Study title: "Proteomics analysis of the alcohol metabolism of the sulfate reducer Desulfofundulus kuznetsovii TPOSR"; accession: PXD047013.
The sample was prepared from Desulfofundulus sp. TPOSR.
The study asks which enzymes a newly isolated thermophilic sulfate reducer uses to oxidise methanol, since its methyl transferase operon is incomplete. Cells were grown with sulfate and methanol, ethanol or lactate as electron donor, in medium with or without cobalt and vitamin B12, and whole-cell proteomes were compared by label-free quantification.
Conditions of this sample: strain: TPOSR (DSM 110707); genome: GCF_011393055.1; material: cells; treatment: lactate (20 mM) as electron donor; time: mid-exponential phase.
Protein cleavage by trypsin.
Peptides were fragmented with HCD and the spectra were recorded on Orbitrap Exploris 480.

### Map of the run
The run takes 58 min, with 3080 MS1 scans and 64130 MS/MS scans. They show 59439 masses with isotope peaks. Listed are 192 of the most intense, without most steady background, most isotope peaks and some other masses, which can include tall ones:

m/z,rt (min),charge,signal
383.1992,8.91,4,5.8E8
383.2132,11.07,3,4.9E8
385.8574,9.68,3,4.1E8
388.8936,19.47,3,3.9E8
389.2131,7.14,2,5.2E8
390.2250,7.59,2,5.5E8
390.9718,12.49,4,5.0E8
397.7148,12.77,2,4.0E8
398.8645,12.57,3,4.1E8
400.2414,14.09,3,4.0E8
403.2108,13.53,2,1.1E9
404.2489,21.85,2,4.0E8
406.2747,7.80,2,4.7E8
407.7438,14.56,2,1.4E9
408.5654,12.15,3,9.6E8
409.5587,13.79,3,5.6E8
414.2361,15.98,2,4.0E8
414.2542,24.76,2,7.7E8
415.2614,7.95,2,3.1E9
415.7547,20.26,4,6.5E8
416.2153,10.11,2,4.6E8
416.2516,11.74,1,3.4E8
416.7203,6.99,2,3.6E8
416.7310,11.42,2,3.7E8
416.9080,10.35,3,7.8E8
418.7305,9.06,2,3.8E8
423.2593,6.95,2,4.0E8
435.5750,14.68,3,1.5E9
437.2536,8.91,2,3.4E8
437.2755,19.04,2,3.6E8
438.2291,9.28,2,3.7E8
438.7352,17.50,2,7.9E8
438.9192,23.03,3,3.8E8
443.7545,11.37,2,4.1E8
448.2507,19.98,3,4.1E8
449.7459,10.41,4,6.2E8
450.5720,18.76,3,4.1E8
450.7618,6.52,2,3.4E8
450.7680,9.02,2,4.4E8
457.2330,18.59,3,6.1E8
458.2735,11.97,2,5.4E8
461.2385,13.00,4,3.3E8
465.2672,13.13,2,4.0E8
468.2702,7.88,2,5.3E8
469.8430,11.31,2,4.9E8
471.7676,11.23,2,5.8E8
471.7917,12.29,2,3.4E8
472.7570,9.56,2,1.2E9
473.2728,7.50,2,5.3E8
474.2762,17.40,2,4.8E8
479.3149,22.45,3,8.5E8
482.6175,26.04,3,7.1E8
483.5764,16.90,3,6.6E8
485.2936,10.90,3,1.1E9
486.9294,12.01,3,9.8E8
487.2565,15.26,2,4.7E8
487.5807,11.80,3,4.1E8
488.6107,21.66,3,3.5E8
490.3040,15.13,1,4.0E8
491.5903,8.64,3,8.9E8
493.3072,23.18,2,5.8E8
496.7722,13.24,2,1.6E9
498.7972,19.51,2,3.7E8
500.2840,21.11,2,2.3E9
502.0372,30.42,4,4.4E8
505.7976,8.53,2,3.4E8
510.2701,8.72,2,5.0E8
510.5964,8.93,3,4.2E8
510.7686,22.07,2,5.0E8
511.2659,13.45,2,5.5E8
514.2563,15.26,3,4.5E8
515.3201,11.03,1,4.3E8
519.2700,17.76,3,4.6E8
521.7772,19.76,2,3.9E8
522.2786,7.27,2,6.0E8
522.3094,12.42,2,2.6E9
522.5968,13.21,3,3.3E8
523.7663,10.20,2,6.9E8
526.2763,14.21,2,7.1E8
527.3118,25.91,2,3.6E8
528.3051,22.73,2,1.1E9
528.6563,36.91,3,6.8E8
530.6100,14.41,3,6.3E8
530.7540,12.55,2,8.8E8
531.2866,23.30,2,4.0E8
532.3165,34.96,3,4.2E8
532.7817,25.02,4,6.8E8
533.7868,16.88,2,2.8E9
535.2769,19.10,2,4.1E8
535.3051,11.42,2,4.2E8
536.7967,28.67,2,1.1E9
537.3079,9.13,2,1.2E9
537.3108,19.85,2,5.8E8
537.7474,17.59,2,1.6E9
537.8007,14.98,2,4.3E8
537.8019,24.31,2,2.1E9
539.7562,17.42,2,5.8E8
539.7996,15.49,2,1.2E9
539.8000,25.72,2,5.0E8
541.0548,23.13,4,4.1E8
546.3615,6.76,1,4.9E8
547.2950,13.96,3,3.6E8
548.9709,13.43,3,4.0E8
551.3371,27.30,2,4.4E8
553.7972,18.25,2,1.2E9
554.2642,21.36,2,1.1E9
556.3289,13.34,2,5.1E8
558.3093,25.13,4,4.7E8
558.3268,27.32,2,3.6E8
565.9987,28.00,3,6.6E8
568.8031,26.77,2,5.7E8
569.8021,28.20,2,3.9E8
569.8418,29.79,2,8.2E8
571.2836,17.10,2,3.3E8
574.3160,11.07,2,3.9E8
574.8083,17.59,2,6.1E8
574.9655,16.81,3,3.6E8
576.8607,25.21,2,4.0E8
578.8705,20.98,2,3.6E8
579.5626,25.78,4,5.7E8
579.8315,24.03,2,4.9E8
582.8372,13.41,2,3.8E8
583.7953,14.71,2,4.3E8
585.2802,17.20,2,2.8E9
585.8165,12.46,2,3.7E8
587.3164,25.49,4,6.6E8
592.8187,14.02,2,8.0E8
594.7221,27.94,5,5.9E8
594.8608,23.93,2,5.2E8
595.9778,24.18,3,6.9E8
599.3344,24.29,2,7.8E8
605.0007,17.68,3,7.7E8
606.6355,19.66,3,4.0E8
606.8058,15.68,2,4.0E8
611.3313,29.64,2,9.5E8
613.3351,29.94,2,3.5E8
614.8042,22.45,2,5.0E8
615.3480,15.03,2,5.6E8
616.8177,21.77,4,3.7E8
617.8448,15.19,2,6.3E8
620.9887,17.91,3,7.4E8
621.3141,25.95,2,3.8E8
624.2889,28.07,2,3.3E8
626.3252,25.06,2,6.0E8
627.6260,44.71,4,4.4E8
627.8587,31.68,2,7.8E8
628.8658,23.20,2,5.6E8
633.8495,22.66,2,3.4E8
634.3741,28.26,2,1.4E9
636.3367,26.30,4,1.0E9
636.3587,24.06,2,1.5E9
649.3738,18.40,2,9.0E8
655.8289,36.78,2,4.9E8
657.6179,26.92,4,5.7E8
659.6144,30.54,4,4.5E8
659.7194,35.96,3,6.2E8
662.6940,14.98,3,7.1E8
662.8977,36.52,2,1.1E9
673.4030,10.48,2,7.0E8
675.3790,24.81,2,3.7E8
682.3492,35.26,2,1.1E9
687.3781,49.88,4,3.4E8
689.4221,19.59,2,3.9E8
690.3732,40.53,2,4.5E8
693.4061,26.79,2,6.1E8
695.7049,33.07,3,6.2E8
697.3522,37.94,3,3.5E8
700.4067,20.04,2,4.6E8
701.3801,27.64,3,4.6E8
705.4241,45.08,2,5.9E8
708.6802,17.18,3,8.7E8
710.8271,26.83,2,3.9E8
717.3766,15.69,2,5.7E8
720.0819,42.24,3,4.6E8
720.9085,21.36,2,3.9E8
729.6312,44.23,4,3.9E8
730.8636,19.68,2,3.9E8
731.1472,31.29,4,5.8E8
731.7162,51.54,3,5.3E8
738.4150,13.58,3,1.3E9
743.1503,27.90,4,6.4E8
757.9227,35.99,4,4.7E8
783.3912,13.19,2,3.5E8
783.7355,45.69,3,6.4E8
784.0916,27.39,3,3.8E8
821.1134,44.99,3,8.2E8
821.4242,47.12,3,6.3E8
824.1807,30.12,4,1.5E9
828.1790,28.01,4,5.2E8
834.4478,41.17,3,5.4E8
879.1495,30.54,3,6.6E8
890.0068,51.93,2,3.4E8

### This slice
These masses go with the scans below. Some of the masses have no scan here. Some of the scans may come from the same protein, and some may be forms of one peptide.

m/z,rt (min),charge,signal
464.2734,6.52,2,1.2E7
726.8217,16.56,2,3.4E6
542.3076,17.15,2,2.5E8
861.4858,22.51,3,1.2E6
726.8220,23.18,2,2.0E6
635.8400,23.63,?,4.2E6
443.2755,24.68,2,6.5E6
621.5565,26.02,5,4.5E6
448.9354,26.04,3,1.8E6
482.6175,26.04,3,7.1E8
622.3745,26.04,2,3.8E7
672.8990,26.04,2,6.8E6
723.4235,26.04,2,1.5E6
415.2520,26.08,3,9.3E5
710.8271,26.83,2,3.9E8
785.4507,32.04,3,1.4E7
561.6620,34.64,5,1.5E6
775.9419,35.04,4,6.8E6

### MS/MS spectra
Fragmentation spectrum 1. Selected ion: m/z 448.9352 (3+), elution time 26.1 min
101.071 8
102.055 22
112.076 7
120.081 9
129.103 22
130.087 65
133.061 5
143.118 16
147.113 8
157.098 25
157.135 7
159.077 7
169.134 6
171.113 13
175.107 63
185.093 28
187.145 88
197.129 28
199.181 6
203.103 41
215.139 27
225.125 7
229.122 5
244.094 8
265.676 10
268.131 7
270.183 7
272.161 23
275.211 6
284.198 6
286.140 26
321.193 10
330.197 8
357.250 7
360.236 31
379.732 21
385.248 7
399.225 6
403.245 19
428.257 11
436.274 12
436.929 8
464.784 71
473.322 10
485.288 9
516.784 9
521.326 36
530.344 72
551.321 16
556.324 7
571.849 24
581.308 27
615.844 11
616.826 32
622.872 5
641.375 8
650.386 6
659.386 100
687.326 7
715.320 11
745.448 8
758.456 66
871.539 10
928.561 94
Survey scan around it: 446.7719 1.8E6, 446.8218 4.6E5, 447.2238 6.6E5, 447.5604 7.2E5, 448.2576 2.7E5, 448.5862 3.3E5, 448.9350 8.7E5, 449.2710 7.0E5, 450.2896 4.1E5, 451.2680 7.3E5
Hits:
1. TTTIGLVEGLGKR - 99%
Fragment assignments: 659.386 y6 | 928.561 y9 | 187.145 internal TI-CO | 530.344 y5 | 464.784 y9^2 | 758.456 y7 | 175.107 a2 | 203.103 b2 | 521.326 y10^2 | 360.236 y3 | 197.129 internal TI-H2O | 185.093 b2-H2O | 215.139 internal TI | 286.140 b3-H2O | 571.849 y11^2 | 272.161 internal TIG | 102.055 imm(E) | 379.732 y7^2 | 143.118 internal IG-CO | 171.113 internal IG | 436.274 y8^2 | 871.539 y8 | 321.193 y6-H2O^2 | 473.322 y4 | 265.676 y5^2 | 330.197 y6^2 | 641.375 y6-H2O | 385.248 internal TIGL | 270.183 internal GLV | 284.198 internal IGL | 399.225 b4-H2O

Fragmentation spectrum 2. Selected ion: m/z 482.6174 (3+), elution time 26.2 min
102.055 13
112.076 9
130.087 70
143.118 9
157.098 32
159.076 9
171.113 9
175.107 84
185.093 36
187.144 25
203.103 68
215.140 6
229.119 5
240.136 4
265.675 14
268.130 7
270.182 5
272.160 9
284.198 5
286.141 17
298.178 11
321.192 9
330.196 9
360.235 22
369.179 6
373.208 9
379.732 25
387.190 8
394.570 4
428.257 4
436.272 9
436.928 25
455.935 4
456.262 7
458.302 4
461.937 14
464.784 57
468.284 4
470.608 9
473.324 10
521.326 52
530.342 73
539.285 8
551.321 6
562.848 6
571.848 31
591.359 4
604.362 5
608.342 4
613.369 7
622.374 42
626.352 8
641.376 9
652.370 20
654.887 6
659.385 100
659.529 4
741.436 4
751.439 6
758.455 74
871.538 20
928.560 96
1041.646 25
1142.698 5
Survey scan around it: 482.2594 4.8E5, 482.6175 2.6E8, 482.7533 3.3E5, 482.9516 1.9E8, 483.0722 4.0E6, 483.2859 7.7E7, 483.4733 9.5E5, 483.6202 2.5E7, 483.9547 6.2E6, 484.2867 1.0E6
Compared with scan 1, this peptide measures about 101.05 Da heavier. The two peak together, so the shorter may have broken off the longer in the ion source. Shared peaks include that scan's y7, y7^2, y8, y8^2, y9, y9^2, y10^2 and y11^2.
Hits:
1. TTTTIGLVEGLGKR - 99%
Fragment assignments: 659.385 y6 | 928.560 y9 | 175.107 a2 | 758.455 y7 | 530.342 y5 | 203.103 b2 | 464.784 y9^2 | 521.326 y10^2 | 622.374 y12^2 | 185.093 b2-H2O | 571.848 y11^2 | 1041.646 y10 | 187.144 internal TI-CO | 379.732 y7^2 | 360.235 y3 | 871.538 y8 | 286.141 b3-H2O | 265.675 y5^2 | 102.055 imm(E) | 473.324 y4 | 436.272 y8^2 | 641.376 y6-H2O | 143.118 internal IG-CO | 373.208 internal TTIG | 321.192 y6-H2O^2 | 272.160 internal TIG | 171.113 internal IG | 330.196 y6^2 | 387.190 b4-H2O | 613.369 y12-H2O^2 | 215.140 internal TI | 562.848 y11-H2O^2 | 284.198 internal IGL | 229.119 internal VE | 270.182 internal GLV | 1142.698 y11

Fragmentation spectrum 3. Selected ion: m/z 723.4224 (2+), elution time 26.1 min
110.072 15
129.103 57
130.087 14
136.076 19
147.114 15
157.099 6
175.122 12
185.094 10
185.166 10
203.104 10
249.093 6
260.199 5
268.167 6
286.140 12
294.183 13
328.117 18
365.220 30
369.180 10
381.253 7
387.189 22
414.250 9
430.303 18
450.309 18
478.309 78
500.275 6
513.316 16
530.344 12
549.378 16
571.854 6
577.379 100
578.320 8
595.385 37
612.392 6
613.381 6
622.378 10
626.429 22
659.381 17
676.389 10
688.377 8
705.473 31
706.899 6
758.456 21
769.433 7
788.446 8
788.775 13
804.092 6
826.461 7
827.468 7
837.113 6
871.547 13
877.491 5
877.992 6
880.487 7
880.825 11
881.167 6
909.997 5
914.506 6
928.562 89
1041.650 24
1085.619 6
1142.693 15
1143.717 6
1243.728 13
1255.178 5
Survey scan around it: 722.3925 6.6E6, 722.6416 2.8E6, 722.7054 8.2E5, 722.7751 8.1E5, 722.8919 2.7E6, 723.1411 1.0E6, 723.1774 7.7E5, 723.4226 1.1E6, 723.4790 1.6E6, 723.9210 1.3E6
The same neutral mass as scan 2, in a different charge state and at about the same time. Recurring here: scan 2's y6, y7, y8, y9, y10, y11, y11^2 and y12^2.
Hits:
1. TTTTIGLVEGLGKR - 99%
Fragment assignments: 928.562 y9 | 1041.650 y10 | 387.189 b4-H2O | 758.456 y7 | 659.381 y6 | 513.316 y5-NH3 | 1142.693 y11 | 1243.728 y12 | 871.547 y8 | 175.122 y1 | 530.344 y5 | 286.140 b3-H2O | 203.104 b2 | 622.378 y12^2 | 185.094 b2-H2O | 500.275 b5-H2O | 613.381 y12-H2O^2 | 571.854 y11^2

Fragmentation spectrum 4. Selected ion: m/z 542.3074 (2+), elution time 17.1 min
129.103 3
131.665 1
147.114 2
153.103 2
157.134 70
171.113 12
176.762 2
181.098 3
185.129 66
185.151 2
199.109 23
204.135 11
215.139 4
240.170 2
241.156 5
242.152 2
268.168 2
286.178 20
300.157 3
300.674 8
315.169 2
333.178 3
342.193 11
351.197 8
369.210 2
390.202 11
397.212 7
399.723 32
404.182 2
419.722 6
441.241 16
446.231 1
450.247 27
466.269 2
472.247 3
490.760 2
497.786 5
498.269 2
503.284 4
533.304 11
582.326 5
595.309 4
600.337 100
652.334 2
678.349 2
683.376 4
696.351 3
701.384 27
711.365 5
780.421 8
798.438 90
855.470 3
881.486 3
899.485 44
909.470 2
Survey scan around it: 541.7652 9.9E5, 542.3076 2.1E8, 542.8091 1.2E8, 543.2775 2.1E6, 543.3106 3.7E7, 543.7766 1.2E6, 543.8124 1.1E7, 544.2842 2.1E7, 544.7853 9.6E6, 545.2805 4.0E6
Hits:
1. AITPTPLGEGK - 99%
Fragment assignments: 600.337 y6 | 798.438 y8 | 157.134 a2 | 185.129 b2 | 899.485 y9 | 399.723 y8^2 | 450.247 y9^2 | 701.384 y7 | 199.109 internal TP | 286.178 b3 | 441.241 y9-H2O^2 | 171.113 internal LG | 390.202 y4 | 342.193 y7-H2O^2 | 204.135 y2 | 533.304 prec-H2O^2 | 300.674 y6^2 | 351.197 y7^2 | 780.421 y8-H2O | 397.212 internal TPTP | 582.326 y6-H2O | 497.786 y10-H2O^2 | 683.376 y7-H2O | 595.309 internal PTPLGE | 503.284 y5 | 215.139 internal IT | 333.178 y3 | 300.157 internal TPT | 129.103 y1-H2O | 181.098 internal TP-H2O | 466.269 b5-H2O | 147.114 y1 | 268.168 b3-H2O | 315.169 y3-H2O

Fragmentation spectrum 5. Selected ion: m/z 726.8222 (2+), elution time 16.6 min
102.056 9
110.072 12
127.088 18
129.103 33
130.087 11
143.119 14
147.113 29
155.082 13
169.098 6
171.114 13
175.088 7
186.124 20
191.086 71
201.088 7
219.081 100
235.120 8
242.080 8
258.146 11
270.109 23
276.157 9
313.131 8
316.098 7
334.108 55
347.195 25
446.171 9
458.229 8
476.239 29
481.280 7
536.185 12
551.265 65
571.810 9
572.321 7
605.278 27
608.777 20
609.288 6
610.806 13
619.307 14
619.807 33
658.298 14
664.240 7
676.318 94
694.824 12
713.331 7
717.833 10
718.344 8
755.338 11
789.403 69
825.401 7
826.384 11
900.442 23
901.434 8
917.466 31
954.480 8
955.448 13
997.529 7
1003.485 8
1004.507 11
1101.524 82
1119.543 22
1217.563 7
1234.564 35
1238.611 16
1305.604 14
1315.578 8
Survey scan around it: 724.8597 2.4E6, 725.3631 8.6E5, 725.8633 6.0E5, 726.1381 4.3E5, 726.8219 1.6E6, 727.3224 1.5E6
Hits:
1. M(+15.99)ADW(+15.99)QIAEEAEK - 90%
Fragment assignments: 219.081 b2 | 676.318 y6 | 1101.524 y9-H2O | 191.086 a2 | 789.403 y7 | 551.265 y9-H2O^2 | 334.108 b3 | 1234.564 y10 | 129.103 y1-H2O | 917.466 y8 | 476.239 y4 | 147.113 y1 | 605.278 y5 | 347.195 y3 | 900.442 y8-NH3 | 270.109 b3-CH4SO | 1119.543 y9 | 608.777 y10-H2O^2 | 1305.604 y11 | 155.082 b2-CH4SO | 694.824 prec-CH4SO^2 | 536.185 b4 | 130.087 y1-NH3 | 258.146 y2-H2O | 446.171 internal DW(+15.99)Q | 102.056 imm(E) | 276.157 y2 | 458.229 y4-H2O | 201.088 internal AE | 713.331 b6-CH4SO | 316.098 b3-H2O | 664.240 b5

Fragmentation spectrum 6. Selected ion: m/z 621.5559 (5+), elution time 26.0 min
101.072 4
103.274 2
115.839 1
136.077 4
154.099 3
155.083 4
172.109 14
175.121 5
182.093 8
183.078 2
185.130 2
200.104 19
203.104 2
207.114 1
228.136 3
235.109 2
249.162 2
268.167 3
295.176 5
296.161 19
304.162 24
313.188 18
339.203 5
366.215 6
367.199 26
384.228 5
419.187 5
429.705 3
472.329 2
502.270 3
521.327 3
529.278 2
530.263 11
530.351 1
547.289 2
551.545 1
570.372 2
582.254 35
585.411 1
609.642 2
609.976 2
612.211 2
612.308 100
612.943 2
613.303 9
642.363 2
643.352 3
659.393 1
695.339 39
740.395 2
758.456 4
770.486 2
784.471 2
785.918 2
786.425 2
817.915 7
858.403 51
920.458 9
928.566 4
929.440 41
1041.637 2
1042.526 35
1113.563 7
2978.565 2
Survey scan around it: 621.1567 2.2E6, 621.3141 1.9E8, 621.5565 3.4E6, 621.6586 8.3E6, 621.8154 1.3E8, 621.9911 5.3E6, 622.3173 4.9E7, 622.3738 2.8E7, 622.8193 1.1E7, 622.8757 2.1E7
Hits:
1. YINVTAITPTPLGEGKTTTTIGLVEGLGKR as its M+3 isotope - 60%
Fragment assignments: 172.109 y3-NH3^2 | 175.121 y1 | 136.077 imm(Y) | 758.456 y7 | 928.566 y9 | 521.327 y10^2 | 642.363 y6-NH3 | 249.162 a2 | 1041.637 y10 | 530.351 y5 | 659.393 y6

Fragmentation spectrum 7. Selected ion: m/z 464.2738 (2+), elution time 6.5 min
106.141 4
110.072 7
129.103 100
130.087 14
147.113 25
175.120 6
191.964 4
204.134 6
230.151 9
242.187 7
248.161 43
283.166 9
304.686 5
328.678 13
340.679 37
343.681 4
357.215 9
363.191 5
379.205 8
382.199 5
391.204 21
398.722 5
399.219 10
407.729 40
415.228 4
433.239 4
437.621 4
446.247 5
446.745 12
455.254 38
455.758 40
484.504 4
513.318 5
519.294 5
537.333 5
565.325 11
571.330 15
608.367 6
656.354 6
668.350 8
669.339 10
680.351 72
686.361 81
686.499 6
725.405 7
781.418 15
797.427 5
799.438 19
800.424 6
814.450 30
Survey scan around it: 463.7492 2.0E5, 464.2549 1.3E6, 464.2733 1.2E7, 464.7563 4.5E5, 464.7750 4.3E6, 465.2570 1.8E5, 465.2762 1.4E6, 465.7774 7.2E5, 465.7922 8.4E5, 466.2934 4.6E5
Hits:
1. LKDRPNGK - 99%
Fragment assignments: 129.103 y1-H2O | 686.361 y6 | 407.729 y7^2 | 455.758 prec-NH3^2 | 814.450 y7 | 147.113 y1 | 781.418 b7 | 571.330 y5 | 130.087 y1-NH3 | 399.219 y7-NH3^2 | 669.339 y6-NH3 | 357.215 b3 | 668.350 y6-H2O | 242.187 b2 | 204.134 y2 | 797.427 y7-NH3 | 398.722 y7-H2O^2 | 513.318 b4 | 343.681 y6^2 | 415.228 y4

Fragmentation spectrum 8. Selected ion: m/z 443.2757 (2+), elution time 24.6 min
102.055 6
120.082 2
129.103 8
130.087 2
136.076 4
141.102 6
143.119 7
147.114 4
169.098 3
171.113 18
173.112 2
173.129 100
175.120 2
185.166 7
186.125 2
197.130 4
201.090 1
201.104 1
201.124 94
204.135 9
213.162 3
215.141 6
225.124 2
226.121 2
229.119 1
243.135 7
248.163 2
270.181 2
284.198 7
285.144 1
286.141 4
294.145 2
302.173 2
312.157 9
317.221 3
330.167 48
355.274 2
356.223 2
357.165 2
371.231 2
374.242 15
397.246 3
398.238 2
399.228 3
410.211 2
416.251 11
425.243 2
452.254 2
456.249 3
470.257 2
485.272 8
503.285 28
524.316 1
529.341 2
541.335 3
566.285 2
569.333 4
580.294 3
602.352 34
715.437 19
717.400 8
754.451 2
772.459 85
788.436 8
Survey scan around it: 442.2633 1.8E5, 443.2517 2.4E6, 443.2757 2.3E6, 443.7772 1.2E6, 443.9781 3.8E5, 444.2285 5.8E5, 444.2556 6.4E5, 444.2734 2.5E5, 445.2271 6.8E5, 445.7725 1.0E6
Hits:
1. IGLVEGLGK - 99%
Fragment assignments: 772.459 y8 | 602.352 y6 | 503.285 y5 | 715.437 y7 | 171.113 b2 | 374.242 y4 | 204.135 y2 | 485.272 y5-H2O | 129.103 y1-H2O | 284.198 b3 | 143.119 a2 | 102.055 imm(E) | 147.114 y1 | 286.141 internal VEG | 569.333 b6 | 541.335 a6 | 317.221 y3 | 399.228 internal GLVE | 186.125 y2-H2O | 130.087 y1-NH3 | 754.451 y8-H2O | 270.181 internal GLV

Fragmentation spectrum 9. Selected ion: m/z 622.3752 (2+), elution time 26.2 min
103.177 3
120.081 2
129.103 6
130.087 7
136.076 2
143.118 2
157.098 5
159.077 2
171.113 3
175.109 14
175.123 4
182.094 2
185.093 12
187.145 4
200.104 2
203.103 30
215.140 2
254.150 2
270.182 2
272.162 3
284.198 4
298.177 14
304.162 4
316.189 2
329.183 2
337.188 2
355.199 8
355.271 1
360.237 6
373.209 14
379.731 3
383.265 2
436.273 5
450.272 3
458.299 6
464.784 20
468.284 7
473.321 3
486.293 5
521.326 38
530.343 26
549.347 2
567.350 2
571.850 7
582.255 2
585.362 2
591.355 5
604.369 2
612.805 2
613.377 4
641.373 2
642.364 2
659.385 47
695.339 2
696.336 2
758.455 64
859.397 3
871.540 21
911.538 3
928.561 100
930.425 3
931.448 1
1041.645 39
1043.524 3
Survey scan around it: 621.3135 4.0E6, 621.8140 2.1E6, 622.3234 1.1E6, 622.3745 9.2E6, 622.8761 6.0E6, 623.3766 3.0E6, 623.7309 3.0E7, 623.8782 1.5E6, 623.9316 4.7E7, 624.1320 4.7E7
Compared with scan 1, this peptide measures about 101.05 Da lighter. The two peak together, so the shorter may have broken off the longer in the ion source. Recurring here: that scan's y7, y7^2, y8, y8^2, y9, y9^2, y10^2 and y11^2.
Hits:
1. TTIGLVEGLGKR - 99%
Fragment assignments: 928.561 y9 | 758.455 y7 | 659.385 y6 | 1041.645 y10 | 521.326 y10^2 | 203.103 b2 | 530.343 y5 | 871.540 y8 | 464.784 y9^2 | 298.177 b3-H2O | 373.209 b4 | 175.109 a2 | 185.093 b2-H2O | 355.199 b4-H2O | 571.850 y11^2 | 468.284 b5-H2O | 360.237 y3 | 458.299 a5 | 486.293 b5 | 436.273 y8^2 | 284.198 internal IGL | 187.145 internal TI-CO | 272.162 internal TIG | 379.731 y7^2 | 171.113 internal IG | 911.538 y9-NH3 | 473.321 y4 | 215.140 internal TI | 270.182 internal GLV | 567.350 b6-H2O | 254.150 internal TIG-H2O | 641.373 y6-H2O | 143.118 internal IG-CO | 383.265 internal IGLV | 642.364 y6-NH3 | 316.189 b3 | 585.362 b6

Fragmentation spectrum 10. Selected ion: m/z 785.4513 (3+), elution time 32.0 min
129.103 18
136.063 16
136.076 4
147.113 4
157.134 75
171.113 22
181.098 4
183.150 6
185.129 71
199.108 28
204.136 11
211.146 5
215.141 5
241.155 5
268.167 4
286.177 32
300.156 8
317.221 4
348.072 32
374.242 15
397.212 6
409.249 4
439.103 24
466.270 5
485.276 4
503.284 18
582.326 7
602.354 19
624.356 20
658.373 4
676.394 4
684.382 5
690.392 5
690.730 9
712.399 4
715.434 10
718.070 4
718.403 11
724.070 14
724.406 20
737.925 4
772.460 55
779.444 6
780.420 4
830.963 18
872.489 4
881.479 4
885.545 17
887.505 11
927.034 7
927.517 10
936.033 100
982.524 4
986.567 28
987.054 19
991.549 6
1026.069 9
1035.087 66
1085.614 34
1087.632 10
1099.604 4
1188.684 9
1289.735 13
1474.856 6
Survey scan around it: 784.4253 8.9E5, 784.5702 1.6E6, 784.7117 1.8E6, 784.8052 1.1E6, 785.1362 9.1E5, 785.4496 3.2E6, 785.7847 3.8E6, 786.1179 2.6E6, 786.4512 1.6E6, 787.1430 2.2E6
Relative to scan 4, the neutral mass is about 1270.73 Da heavier. Recurring here: scan 4's b2, b3, y1 and y2. Moved by the same mass, divided by the ion's charge: scan 4's y6^2 to 936.033 (y19^2 here), y7^2 to 986.567 (y20^2 here), y8^2 to 1035.087 (y21^2 here), y9^2 to 1085.614 (y22^2 here).
Hits:
1. AITPTPLGEGKTTTTIGLVEGLGK - 99%
Fragment assignments: 936.033 y19^2 | 157.134 a2 | 185.129 b2 | 1035.087 y21^2 | 772.460 y8 | 1085.614 y22^2 | 286.177 b3 | 199.108 internal TP | 986.567 y20^2 | 171.113 internal LG | 724.406 y22^3 isotope | 602.354 y6 | 503.284 y5 | 830.963 y17^2 | 129.103 y1-H2O | 885.545 y9 | 374.242 y4 | 724.070 y22^3 | 1289.735 y13 | 204.136 y2 | 887.505 y18^2 | 927.517 y19-NH3^2 | 1087.632 y11 | 715.434 y7 | 1188.684 y12 | 690.730 y21^3 isotope | 1026.069 y21-H2O^2 | 300.156 internal TPT | 582.326 internal PLGEGK | 927.034 y19-H2O^2 | 397.212 internal TPTP | 1474.856 y15 | 779.444 prec-H2O^3 | 183.150 internal PL-CO | 690.392 y21^3 | 211.146 internal PL | 215.141 internal IT | 466.270 b5-H2O | 409.249 internal PTPL | 147.113 y1 | 737.925 y15^2 | 268.167 b3-H2O | 485.276 y5-H2O | 181.098 internal TP-H2O | 317.221 y3

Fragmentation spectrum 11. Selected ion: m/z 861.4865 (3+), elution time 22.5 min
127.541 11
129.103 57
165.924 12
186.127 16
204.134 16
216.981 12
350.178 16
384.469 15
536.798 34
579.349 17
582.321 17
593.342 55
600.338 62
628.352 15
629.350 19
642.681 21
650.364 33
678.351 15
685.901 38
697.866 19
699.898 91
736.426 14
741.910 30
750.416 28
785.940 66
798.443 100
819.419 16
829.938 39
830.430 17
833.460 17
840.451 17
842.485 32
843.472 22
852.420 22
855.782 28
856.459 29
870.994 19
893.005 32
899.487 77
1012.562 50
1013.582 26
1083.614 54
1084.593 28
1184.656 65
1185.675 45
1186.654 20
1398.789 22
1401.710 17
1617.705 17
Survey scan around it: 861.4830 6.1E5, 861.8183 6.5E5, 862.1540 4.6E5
Relative to scan 4, the neutral mass is about 1498.84 Da heavier. Shared peaks include that scan's y2, y6, y8 and y9.
Hits:
1. LKDRPNGKYINVTAITPTPLGEGK - 90%
Fragment assignments: 798.443 y8 | 699.898 b12^2 | 899.487 y9 | 785.940 b14^2 | 1184.656 y12 | 600.338 y6 | 129.103 y1-H2O | 593.342 b10^2 | 1083.614 y11 | 1012.562 y10 | 1185.675 b10 | 536.798 b9^2 | 650.364 b11^2 | 893.005 b16^2 | 842.485 b15^2 | 741.910 b13-NH3^2 | 750.416 b13^2 | 1398.789 b12 | 582.321 y6-H2O | 204.134 y2

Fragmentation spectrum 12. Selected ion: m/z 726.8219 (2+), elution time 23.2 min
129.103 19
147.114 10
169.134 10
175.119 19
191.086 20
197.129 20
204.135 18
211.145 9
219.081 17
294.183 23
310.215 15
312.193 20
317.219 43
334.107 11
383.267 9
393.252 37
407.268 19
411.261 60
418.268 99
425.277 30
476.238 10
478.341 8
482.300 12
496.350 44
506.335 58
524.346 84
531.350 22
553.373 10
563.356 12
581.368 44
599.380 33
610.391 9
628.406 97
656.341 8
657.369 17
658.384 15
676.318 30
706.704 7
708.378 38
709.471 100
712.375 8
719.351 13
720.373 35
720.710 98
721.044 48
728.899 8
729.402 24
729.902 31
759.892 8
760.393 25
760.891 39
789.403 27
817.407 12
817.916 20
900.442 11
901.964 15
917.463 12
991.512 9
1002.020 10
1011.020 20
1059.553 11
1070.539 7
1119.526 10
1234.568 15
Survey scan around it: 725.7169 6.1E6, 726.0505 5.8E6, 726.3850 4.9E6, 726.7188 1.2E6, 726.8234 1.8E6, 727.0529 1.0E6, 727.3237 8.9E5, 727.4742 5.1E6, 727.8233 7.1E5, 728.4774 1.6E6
Hits:
1. M(+15.99)ADW(+15.99)QIAEEAEK - 40%
Fragment assignments: 676.318 y6 | 789.403 y7 | 191.086 a2 | 129.103 y1-H2O | 219.081 b2 | 1234.568 y10 | 917.463 y8 | 334.107 b3 | 900.442 y8-NH3 | 476.238 y4 | 147.114 y1

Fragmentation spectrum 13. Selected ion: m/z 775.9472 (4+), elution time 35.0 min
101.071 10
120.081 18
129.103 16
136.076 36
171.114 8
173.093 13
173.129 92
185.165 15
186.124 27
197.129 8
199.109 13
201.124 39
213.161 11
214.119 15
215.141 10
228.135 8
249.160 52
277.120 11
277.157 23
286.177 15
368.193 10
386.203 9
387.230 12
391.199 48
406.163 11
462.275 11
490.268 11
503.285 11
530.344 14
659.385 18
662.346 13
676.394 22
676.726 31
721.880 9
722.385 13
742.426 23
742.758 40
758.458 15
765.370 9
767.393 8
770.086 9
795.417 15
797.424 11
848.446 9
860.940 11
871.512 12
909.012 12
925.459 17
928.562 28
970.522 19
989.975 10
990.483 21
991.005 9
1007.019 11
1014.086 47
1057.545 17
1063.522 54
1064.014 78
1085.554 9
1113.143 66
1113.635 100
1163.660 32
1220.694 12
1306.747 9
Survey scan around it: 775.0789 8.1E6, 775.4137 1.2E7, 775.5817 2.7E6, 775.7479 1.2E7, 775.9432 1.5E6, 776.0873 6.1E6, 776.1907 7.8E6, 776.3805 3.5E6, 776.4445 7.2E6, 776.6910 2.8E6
Relative to scan 2, the neutral mass is about 1654.93 Da heavier. Shared peaks include that scan's y5, y6, y7 and y9.
Hits:
1. YINVTAITPTPLGEGKTTTTIGLVEGLGKR - 90%
Fragment assignments: 1113.635 y22^2 isotope | 1113.143 y22^2 | 249.160 a2 | 391.199 b3 | 1014.086 y20^2 | 742.758 y22^3 isotope | 136.076 imm(Y) | 1163.660 y23^2 | 676.726 y20^3 isotope | 928.562 y9 | 277.157 b2 | 742.426 y22^3 | 676.394 y20^3 | 659.385 y6 | 286.177 internal TAI | 758.458 y7 | 530.344 y5 | 662.346 b6 | 387.230 internal TAIT | 871.512 y17-H2O^2 | 909.012 y18^2 | 490.268 b4 | 462.275 a4 | 386.203 internal NVTA | 228.135 internal GLG

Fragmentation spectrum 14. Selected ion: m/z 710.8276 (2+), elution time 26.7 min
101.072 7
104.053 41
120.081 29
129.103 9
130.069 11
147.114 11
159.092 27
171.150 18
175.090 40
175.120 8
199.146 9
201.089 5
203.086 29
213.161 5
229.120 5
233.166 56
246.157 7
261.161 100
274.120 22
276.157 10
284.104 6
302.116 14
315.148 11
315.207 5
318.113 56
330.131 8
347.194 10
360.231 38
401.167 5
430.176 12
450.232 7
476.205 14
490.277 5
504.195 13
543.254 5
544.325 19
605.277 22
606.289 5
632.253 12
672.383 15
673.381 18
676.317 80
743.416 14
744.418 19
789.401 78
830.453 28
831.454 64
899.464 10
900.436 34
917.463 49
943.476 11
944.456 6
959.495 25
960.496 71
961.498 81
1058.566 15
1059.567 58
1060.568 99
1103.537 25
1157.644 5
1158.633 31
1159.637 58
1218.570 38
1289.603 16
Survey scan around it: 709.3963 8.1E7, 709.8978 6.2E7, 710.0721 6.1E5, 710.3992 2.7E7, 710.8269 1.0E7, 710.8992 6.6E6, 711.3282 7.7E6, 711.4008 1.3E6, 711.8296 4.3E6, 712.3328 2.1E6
Against scan 5, the neutral mass is about 31.99 Da lighter. The peaks in common include that scan's y1, y2, y3, y5, y6, y7 and y8. Moved by the same mass: that scan's b4 to 504.195, b5 to 632.253.
Hits:
1. MADWQIAEEAEK - 99%
Fragment assignments: 676.317 y6 | 789.401 y7 | 318.113 b3 | 917.463 y8 | 104.053 imm(M) | 175.090 a2 | 1218.570 y10 | 900.436 y8-NH3 | 203.086 b2 | 159.092 imm(W) | 1103.537 y9 | 605.277 y5 | 1289.603 y11 | 504.195 b4 | 430.176 internal DWQ | 632.253 b5 | 147.114 y1 | 276.157 y2 | 347.194 y3 | 129.103 y1-H2O | 330.131 internal AEE | 101.072 imm(Q) | 450.232 y8-H2O^2 | 401.167 internal AEEA

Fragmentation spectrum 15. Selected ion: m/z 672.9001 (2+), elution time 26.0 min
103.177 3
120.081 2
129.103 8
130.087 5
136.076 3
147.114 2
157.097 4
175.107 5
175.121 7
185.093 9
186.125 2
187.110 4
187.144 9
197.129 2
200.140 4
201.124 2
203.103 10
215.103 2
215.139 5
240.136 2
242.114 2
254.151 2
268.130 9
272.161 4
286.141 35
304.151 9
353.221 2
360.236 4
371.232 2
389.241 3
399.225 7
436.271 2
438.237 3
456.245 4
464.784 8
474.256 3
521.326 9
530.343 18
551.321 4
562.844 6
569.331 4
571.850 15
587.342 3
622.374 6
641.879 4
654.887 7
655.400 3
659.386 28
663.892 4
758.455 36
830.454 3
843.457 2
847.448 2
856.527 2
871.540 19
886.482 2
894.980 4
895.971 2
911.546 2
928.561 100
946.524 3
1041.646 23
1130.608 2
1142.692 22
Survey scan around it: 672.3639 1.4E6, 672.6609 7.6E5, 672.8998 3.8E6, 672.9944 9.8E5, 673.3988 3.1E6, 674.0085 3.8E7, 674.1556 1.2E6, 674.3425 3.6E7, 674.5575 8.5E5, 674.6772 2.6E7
The same neutral mass as scan 1, at another charge and at about the same time. Recurring here: that scan's y6, y7, y8, y8^2, y9, y9^2, y10^2 and y11^2.
Hits:
1. TTTIGLVEGLGKR - 99%
Fragment assignments: 928.561 y9 | 758.455 y7 | 286.141 b3-H2O | 659.386 y6 | 1041.646 y10 | 1142.692 y11 | 871.540 y8 | 530.343 y5 | 571.850 y11^2 | 203.103 b2 | 185.093 b2-H2O | 521.326 y10^2 | 304.151 b3 | 187.144 internal TI-CO | 464.784 y9^2 | 399.225 b4-H2O | 175.121 y1 | 562.844 y11-H2O^2 | 622.374 y12^2 | 215.139 internal TI | 175.107 a2 | 569.331 b6-H2O | 360.236 y3 | 456.245 b5-H2O | 272.161 internal TIG | 663.892 prec-H2O^2 | 474.256 b5 | 587.342 b6 | 436.271 y8^2 | 186.125 internal GK | 197.129 internal TI-H2O | 254.151 internal TIG-H2O

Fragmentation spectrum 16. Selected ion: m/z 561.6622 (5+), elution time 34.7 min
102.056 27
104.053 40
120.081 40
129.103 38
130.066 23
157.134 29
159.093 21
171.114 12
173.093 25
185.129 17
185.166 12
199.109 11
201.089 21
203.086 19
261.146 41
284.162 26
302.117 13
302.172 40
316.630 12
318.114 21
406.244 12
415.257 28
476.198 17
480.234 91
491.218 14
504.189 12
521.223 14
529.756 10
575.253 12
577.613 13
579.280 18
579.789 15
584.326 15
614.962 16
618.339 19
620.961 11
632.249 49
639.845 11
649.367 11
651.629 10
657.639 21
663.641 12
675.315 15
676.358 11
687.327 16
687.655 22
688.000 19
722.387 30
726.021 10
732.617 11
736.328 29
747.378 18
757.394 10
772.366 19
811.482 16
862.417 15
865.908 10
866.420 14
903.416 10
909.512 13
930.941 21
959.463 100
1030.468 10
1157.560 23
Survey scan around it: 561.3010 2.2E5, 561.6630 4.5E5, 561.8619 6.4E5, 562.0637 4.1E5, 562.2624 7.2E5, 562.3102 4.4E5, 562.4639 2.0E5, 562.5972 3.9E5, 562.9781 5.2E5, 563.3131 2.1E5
Hits: no reliable match

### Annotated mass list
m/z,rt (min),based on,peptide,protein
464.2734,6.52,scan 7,LKDRPNGK,fhs
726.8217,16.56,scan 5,M(+15.99)ADW(+15.99)QIAEEAEK,fhs
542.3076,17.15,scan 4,AITPTPLGEGK,fhs
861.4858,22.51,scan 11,LKDRPNGKYINVTAITPTPLGEGK,fhs
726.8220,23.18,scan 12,M(+15.99)ADW(+15.99)QIAEEAEK (only a guess),"fhs, if the peptide is right"
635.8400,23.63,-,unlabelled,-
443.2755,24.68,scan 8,IGLVEGLGK,fhs
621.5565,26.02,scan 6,YINVTAITPTPLGEGKTTTTIGLVEGLGKR as its M+3 isotope (uncertain),"fhs, if the peptide is right"
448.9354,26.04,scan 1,TTTIGLVEGLGKR,fhs
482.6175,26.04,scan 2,TTTTIGLVEGLGKR,fhs
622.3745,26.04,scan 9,TTIGLVEGLGKR,fhs
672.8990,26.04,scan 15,TTTIGLVEGLGKR,fhs
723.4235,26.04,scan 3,TTTTIGLVEGLGKR,fhs
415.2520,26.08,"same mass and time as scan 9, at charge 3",TTIGLVEGLGKR,fhs
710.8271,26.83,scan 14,MADWQIAEEAEK,fhs
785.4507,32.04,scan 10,AITPTPLGEGKTTTTIGLVEGLGK,fhs
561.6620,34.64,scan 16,unlabelled,-
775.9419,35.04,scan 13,YINVTAITPTPLGEGKTTTTIGLVEGLGKR,fhs

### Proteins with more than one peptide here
- Scans 1, 2, 3, 4, 5, 7, 8, 9, 10, 11, 13, 14 and 15: 10 peptides of Formate--tetrahydrofolate ligase (fhs, A0A1M6DXT7, Desulfofundulus thermosubterraneus). These scans cover residues 8-19 and 56-93 of its 586 residues. Scans 6 and 12 may belong here too.